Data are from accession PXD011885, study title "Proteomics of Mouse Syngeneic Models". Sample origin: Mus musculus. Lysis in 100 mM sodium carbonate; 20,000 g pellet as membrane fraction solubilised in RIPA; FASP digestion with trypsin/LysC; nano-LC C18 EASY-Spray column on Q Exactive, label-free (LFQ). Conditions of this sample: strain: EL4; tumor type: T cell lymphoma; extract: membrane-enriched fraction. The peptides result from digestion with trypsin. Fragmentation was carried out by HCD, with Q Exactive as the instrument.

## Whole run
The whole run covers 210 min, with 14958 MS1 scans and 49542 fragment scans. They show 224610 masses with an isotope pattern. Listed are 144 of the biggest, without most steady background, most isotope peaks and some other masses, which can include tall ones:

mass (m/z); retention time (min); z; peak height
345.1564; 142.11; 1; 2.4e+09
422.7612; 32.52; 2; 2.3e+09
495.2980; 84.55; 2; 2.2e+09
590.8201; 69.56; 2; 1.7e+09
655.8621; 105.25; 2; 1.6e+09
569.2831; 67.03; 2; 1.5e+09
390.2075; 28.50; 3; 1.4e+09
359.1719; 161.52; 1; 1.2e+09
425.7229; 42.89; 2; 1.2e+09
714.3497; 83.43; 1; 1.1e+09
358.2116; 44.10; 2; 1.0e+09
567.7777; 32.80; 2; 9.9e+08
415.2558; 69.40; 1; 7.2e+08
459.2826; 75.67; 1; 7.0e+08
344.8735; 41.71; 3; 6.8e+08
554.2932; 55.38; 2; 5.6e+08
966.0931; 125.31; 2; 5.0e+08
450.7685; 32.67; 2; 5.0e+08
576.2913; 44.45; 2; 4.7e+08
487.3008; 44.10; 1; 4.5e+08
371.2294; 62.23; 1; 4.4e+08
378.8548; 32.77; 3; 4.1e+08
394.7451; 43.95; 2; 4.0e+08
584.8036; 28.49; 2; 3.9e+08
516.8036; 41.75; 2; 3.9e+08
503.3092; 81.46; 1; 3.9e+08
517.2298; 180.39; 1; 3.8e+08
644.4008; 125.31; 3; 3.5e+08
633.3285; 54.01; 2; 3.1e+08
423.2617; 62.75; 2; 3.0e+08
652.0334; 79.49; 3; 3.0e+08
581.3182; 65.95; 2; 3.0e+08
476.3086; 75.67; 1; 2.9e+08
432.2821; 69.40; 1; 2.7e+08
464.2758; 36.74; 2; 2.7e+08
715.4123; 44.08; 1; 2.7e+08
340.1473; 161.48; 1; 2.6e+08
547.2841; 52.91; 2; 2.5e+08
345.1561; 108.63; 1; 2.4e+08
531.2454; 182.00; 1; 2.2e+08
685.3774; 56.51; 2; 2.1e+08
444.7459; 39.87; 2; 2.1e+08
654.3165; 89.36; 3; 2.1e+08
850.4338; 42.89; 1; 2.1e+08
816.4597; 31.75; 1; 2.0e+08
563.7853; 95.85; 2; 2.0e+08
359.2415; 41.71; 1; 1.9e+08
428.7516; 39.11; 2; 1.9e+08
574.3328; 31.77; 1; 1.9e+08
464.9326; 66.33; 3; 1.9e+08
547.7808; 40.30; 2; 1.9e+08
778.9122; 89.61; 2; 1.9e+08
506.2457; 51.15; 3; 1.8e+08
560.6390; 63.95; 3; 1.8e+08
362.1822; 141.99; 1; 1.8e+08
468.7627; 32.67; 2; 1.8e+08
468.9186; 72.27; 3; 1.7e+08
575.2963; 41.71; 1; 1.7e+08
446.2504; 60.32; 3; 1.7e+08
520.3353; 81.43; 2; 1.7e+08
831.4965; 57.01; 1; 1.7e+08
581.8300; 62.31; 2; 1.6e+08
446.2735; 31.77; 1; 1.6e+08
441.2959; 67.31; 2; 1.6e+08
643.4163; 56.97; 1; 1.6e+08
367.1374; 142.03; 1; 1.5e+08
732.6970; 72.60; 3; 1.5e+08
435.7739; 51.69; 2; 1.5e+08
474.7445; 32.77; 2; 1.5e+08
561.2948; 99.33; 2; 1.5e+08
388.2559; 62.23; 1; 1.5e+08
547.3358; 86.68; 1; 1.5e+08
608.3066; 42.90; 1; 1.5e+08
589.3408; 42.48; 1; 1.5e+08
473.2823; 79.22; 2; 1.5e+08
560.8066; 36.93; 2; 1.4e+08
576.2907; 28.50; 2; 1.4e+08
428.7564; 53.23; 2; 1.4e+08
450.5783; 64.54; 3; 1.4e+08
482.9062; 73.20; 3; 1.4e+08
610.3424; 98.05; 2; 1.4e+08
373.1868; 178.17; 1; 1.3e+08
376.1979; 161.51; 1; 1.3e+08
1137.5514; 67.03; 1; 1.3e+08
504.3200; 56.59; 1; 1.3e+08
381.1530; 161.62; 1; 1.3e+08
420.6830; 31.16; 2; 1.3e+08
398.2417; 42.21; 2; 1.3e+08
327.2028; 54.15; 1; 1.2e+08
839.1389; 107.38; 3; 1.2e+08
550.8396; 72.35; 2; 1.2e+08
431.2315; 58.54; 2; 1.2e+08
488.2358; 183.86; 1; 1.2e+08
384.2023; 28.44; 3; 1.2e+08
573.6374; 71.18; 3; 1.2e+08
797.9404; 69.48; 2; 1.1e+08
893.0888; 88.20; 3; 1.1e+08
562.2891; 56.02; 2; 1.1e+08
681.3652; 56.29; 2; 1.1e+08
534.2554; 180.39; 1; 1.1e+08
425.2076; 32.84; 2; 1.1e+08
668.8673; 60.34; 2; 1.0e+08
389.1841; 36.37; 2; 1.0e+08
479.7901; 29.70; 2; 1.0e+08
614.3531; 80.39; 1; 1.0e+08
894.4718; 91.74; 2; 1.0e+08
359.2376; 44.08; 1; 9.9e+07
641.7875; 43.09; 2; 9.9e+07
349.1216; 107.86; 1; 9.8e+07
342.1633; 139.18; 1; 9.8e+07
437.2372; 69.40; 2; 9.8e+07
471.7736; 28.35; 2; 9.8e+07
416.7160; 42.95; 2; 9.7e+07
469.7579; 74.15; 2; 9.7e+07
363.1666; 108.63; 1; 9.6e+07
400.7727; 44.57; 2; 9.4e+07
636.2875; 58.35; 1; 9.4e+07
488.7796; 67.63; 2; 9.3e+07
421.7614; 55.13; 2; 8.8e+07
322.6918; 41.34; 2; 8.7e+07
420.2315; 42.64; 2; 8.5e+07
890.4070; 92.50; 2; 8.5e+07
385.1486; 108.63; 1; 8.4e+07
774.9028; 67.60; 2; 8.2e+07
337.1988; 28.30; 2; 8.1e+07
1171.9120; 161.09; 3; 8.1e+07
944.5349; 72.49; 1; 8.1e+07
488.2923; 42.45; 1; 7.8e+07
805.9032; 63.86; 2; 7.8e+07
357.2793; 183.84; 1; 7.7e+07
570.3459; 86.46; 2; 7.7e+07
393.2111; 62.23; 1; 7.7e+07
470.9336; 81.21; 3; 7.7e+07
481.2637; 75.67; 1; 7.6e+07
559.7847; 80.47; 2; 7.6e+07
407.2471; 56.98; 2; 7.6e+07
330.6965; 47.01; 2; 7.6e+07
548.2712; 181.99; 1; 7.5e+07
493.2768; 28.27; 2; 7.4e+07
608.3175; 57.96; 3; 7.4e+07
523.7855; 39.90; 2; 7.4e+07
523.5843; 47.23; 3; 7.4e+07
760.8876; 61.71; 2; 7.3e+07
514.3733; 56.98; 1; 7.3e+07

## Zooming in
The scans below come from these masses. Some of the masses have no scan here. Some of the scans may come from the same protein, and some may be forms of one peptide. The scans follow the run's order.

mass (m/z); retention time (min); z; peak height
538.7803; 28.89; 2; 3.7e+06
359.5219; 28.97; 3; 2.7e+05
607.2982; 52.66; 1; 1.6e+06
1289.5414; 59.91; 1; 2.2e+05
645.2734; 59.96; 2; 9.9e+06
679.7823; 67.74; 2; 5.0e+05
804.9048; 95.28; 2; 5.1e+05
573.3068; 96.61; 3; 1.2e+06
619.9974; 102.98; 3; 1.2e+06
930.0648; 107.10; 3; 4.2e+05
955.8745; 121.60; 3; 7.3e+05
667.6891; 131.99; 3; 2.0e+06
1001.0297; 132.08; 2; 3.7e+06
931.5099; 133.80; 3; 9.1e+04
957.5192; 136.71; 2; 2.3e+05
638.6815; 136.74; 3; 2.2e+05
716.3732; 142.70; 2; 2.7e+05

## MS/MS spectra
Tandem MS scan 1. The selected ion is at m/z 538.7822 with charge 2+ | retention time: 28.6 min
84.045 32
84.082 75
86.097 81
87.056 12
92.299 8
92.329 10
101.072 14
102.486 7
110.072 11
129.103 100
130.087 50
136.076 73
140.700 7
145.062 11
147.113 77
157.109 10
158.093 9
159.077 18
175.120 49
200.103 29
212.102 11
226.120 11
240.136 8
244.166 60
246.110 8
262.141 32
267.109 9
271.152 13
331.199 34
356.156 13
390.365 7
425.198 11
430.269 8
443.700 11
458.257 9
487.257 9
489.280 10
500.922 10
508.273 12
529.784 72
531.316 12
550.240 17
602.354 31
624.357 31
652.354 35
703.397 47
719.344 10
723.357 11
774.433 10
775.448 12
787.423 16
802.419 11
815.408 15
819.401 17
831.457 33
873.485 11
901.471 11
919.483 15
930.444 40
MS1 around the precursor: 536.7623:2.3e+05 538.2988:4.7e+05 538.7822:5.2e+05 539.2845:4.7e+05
Suggested sequence: SGTGATATVSPK
Confidence: fairly confident, 90%
Protein: Actin-histidine N-methyltransferase (Setd3, Q91WC0)
Identified fragments:
imm K-NH3	84.082
y1-H2O	129.103
y1-NH3	130.087
b2	145.062
y1	147.113
y2	244.166
b3	246.110
y3	331.199
b5-H2O	356.156
y4	430.269
prec-H2O²⁺	529.784
y5	531.316
y6	602.354
y7	703.397
y8	774.433
y9	831.457
b11	930.444

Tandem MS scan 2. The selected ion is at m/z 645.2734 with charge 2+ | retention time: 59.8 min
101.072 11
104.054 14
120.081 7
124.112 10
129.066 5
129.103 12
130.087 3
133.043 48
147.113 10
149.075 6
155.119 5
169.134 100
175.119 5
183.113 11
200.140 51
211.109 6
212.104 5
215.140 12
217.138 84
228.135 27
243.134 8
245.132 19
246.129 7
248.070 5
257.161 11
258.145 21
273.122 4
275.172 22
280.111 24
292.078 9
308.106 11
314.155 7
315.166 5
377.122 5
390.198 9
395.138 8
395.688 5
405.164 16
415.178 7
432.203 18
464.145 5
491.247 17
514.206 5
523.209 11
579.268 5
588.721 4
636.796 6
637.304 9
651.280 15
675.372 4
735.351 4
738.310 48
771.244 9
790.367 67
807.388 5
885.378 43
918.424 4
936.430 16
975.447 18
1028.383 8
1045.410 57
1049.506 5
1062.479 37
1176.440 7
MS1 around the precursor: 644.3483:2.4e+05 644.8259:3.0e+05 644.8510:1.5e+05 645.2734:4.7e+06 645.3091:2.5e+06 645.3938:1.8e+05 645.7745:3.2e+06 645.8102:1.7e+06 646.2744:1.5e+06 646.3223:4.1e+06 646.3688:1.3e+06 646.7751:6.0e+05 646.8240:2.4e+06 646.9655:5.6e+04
Suggested sequence: LMC(cam)FSC(cam)TDQK
Confidence: confident, 99%
Protein: Lymphocyte antigen 6E (Ly6e, Q64253)
Identified fragments:
imm Q	101.072
imm M	104.054
imm F	120.081
y1-H2O	129.103
y1-NH3	130.087
imm C(cam)	133.043
y1	147.113
a2	217.138
b2	245.132
y2-H2O	257.161
y2-NH3	258.145
y2	275.172
y3	390.198
int C(cam)FS	395.138
b3	405.164
int SC(cam)TD	464.145
y4	491.247
y8-H2O²⁺	514.206
y8²⁺	523.209
y5	651.280
y6	738.310
y7	885.378
y8-NH3	1028.383
y8	1045.410
y9	1176.440

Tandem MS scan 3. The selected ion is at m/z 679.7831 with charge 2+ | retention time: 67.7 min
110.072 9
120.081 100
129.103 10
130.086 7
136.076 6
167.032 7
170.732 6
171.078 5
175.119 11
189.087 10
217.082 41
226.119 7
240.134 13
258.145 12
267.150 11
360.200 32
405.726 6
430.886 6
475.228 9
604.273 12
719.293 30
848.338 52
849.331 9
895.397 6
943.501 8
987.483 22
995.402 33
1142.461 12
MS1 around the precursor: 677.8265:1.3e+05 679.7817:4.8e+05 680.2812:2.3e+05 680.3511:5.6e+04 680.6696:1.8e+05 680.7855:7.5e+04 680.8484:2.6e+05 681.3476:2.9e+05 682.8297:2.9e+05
Suggested sequence: TDFFEDEN(deam)GQR
Confidence: confident, 99%
Protein: Fatty acid CoA ligase Acsl3 (Acsl3, Q9CZW4)
Identified fragments:
imm F	120.081
y1	175.119
a2	189.087
b2	217.082
y3	360.200
y4	475.228
y5	604.273
y6	719.293
y7	848.338
y8	995.402
y9	1142.461

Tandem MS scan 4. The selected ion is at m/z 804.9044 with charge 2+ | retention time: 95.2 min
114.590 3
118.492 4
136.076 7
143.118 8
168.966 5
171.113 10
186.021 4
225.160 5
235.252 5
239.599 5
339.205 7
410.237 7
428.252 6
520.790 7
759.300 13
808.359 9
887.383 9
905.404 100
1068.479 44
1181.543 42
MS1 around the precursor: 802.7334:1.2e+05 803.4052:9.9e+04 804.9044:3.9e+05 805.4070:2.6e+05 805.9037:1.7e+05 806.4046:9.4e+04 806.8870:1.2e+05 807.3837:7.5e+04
Suggested sequence: GLASVLYPGC(cam)DTLDK
Confidence: fairly confident, 90%
Protein: Fatty acid CoA ligase Acsl3 (Acsl3, Q9CZW4)
Identified fragments:
imm Y	136.076
a2	143.118
b2	171.113
b5-H2O	410.237
b5	428.252
y7	808.359
y8-H2O	887.383
y8	905.404
y9	1068.479
y10	1181.543

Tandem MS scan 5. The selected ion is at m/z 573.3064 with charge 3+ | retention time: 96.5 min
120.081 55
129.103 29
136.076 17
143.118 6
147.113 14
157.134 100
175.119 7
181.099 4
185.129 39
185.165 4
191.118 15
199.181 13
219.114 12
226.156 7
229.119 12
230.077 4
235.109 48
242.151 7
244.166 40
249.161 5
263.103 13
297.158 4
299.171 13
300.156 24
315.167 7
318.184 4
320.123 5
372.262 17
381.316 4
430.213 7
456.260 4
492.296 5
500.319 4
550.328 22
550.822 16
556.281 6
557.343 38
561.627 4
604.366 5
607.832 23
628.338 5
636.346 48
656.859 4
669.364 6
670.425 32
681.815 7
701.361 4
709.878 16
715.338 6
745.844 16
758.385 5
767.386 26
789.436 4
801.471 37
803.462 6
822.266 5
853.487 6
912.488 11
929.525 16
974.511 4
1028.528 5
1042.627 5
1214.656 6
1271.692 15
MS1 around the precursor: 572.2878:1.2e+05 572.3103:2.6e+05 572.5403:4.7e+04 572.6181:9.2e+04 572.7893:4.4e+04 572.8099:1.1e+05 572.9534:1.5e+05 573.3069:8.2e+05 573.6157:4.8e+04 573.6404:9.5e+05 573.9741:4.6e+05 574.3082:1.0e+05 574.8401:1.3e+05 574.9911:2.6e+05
Suggested sequence: ALDFGN(deam)GLQMLGQKPK
Confidence: confident, 98%
Protein: Fatty acid CoA ligase Acsl3 (Acsl3, Q9CZW4)
Identified fragments:
imm F	120.081
y1-H2O	129.103
y1	147.113
a2	157.134
b2	185.129
y2-H2O	226.156
int LD	229.119
int GN(deam)G	230.077
int DF-CO	235.109
y4-NH3²⁺	242.151
y2	244.166
int DF	263.103
int GLQ	299.171
b3	300.156
int DFG	320.123
y3	372.262
int GLQM	430.213
y4	500.319
y10²⁺	550.328
y5	557.343
y11²⁺	607.832
y12²⁺	636.346
y6	670.425
y13-NH3²⁺	701.361
y13²⁺	709.878
y14-H2O²⁺	758.385
y14²⁺	767.386
y7	801.471
y8-NH3	912.488
y8	929.525
y9	1042.627
y11	1214.656
y12	1271.692

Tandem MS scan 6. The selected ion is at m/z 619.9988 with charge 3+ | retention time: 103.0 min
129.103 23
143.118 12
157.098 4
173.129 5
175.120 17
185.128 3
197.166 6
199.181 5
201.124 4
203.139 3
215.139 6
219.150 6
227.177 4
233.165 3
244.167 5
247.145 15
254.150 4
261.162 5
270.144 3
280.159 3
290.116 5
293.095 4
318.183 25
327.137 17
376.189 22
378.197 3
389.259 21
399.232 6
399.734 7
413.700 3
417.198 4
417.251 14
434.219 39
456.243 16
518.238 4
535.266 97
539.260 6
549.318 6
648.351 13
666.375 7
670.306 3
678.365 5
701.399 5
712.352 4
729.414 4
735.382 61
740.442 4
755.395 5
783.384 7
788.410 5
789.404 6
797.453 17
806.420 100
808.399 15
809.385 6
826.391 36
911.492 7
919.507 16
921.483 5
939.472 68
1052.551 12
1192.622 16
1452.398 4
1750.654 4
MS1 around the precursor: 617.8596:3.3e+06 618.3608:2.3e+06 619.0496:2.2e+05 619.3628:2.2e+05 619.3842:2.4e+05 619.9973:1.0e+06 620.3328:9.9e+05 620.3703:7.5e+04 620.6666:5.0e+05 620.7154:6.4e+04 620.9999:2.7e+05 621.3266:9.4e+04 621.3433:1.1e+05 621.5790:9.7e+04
Suggested sequence: GVMISHSNIIASITGMAR
Confidence: confident, 99%
Protein: Fatty acid CoA ligase Acsl3 (Acsl3, Q9CZW4)
Identified fragments:
a2	129.103
b2	157.098
int IS-CO	173.129
y1	175.120
int IA	185.128
int II-CO	199.181
int IS	201.124
int IT	215.139
int II	227.177
int TGM	290.116
b8²⁺	413.700
y4-NH3	417.198
y4	434.219
y5-NH3	518.238
y5	535.266
y6	648.351
b7	712.352
y7	735.382
y8-H2O	788.410
y8-NH3	789.404
y8	806.420
b8	826.391
y9	919.507
b9	939.472
b10	1052.551
b12-H2O	1192.622

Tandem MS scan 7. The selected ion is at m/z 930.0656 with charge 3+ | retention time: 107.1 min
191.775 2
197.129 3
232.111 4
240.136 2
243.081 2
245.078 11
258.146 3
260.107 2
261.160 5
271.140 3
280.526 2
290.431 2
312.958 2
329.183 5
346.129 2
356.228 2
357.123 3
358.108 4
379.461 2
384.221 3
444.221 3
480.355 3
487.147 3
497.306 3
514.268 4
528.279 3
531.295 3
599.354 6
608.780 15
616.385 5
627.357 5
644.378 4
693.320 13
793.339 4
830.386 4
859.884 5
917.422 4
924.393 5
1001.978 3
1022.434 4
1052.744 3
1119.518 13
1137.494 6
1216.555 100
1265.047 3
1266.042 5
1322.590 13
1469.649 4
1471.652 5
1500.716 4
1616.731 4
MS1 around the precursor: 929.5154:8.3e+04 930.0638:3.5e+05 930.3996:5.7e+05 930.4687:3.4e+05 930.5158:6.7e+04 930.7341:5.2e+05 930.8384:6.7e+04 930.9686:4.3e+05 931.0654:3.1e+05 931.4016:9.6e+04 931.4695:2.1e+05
Suggested sequence: QMDETSFTMTFFGQGYSHGTC(cam)VEK
Confidence: fairly confident, 90%
Protein: Saccharopine dehydrogenase-like oxidoreductase (Sccpdh, Q8R127)
Identified fragments:
a2	232.111
b2-NH3	243.081
y2-H2O	258.146
b2	260.107
b3-H2O	357.123
b3-NH3	358.108
b4-NH3	487.147
y6	693.320
y7	830.386
y8	917.422
prec-NH3³⁺	924.393
y10	1137.494
y22²⁺	1265.047
y12	1322.590
y13	1469.649
y14	1616.731

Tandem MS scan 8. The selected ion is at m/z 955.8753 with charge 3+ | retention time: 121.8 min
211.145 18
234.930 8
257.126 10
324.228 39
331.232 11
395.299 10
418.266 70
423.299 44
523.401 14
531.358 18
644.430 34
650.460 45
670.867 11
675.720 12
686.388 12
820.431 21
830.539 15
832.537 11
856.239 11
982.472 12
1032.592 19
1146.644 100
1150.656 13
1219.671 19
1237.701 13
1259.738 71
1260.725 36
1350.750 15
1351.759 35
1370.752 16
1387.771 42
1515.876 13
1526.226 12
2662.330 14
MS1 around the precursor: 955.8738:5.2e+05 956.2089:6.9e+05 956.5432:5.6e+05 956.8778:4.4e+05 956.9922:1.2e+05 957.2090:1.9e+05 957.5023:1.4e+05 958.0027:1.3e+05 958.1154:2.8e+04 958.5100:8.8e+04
Suggested sequence: KVPILVAQEGDSLQQLNDSSVIISALK
Confidence: confident, 99%
Protein: Prostaglandin E synthase 2 (Ptges2, Q8BWM0)
Identified fragments:
b2-NH3	211.145
int QQ	257.126
int PIL	324.228
y3	331.232
y4	418.266
int VPIL	423.299
y5	531.358
y6	644.430
b6	650.460
y8	830.539
b8-NH3	832.537
y10	1032.592
y11	1146.644
b11	1150.656
b12-H2O	1219.671
b12	1237.701
y12	1259.738
b13	1350.750
b26-NH3²⁺	1351.759
y13-NH3	1370.752
y13	1387.771

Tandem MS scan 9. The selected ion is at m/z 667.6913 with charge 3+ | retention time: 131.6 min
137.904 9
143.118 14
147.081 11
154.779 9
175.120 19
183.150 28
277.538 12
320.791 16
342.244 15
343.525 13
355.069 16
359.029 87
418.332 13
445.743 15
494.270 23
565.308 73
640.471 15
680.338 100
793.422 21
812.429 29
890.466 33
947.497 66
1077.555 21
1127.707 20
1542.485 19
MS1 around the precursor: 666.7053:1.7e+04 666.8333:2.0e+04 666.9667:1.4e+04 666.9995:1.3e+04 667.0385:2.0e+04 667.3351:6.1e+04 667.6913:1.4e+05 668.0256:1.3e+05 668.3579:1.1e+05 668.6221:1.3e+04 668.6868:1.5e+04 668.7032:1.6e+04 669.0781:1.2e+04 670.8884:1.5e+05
Suggested sequence: LIQDVWGIEGPIDAAFTR
Confidence: fairly confident, 90%
Protein: Vitronectin (Vtn, P29788)
Identified fragments:
y1	175.120
y8²⁺	445.743
y4	494.270
y5	565.308
y6	680.338
y7	793.422
b7	812.429
y8	890.466
y9	947.497

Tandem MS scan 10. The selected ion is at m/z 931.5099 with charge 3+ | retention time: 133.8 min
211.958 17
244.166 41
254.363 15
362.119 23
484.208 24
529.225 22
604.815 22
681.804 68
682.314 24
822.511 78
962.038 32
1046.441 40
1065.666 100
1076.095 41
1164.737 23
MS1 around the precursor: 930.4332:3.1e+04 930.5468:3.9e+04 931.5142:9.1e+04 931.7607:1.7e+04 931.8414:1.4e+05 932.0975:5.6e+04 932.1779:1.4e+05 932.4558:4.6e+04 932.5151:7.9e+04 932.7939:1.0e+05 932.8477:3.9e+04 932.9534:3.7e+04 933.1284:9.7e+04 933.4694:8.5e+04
Suggested sequence: LDGNELDLSLSDLNEVPVKELAALPK
Confidence: tentative, 60%
Protein: Leucine-rich repeat-containing protein 59 (Lrrc59, Q922Q8), if the peptide is right
Identified fragments:
y2	244.166
b5	529.225
y18²⁺	962.038
y10	1065.666
y20²⁺	1076.095
y11	1164.737

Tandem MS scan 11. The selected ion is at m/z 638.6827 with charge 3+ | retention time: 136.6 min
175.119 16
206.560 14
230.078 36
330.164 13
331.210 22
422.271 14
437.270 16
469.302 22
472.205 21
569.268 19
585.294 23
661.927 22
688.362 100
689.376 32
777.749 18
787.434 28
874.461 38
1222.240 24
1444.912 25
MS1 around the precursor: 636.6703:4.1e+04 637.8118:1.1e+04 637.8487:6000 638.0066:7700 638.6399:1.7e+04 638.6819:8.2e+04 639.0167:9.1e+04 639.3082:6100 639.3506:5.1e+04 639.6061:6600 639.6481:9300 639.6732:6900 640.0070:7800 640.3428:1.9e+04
Suggested sequence: DNLELILTQSVDEIGVR
Confidence: confident, 99%
Protein: Large ribosomal subunit protein bL9m (Mrpl9, Q99N94)
Identified fragments:
y1	175.119
b2	230.078
y3	331.210
int LELI	469.302
b4	472.205
b5	585.294
y6	688.362
y7	787.434
y8	874.461

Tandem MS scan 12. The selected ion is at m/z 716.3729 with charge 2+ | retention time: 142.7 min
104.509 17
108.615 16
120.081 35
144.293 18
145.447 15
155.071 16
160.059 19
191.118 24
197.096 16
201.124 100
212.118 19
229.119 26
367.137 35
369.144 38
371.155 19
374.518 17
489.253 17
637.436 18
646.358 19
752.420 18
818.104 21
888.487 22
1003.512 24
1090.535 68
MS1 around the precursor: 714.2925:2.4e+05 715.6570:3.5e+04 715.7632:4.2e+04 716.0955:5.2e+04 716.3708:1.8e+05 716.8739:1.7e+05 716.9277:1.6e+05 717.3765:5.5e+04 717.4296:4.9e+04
Suggested sequence: DLLSDLEQEITR
Confidence: fairly confident, 90%
Protein: mRNA export factor GLE1 (Gle1, Q8R322)
Identified fragments:
a2	201.124
b2	229.119
y5	646.358
y7	888.487
y8	1003.512
y9	1090.535

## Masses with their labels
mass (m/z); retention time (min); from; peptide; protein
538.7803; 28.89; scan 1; SGTGATATVSPK; Setd3
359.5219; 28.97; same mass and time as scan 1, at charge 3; SGTGATATVSPK; Setd3
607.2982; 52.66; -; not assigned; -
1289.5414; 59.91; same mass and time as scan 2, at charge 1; LMC(cam)FSC(cam)TDQK; Ly6e
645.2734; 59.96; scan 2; LMC(cam)FSC(cam)TDQK; Ly6e
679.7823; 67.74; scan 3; TDFFEDEN(deam)GQR; Acsl3
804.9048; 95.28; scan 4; GLASVLYPGC(cam)DTLDK; Acsl3
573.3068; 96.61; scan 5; ALDFGN(deam)GLQMLGQKPK; Acsl3
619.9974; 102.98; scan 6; GVMISHSNIIASITGMAR; Acsl3
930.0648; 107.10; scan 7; QMDETSFTMTFFGQGYSHGTC(cam)VEK; Sccpdh
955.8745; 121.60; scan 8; KVPILVAQEGDSLQQLNDSSVIISALK; Ptges2
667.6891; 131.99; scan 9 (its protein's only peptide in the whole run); LIQDVWGIEGPIDAAFTR; Vtn (rests on one peptide)
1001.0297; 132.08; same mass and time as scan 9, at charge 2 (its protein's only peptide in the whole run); LIQDVWGIEGPIDAAFTR; Vtn (rests on one peptide)
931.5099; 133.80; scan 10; LDGNELDLSLSDLNEVPVKELAALPK (uncertain); Lrrc59, if the peptide is right
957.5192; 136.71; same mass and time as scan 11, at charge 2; DNLELILTQSVDEIGVR; Mrpl9
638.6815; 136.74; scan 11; DNLELILTQSVDEIGVR; Mrpl9
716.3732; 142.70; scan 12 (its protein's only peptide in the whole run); DLLSDLEQEITR; Gle1 (rests on one peptide)

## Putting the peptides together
- Scans 3, 4, 5 and 6: 4 peptides of Fatty acid CoA ligase Acsl3 (Acsl3, Q9CZW4). These scans cover residues 76-90, 144-159, 296-313 and 548-558 of its 720 residues.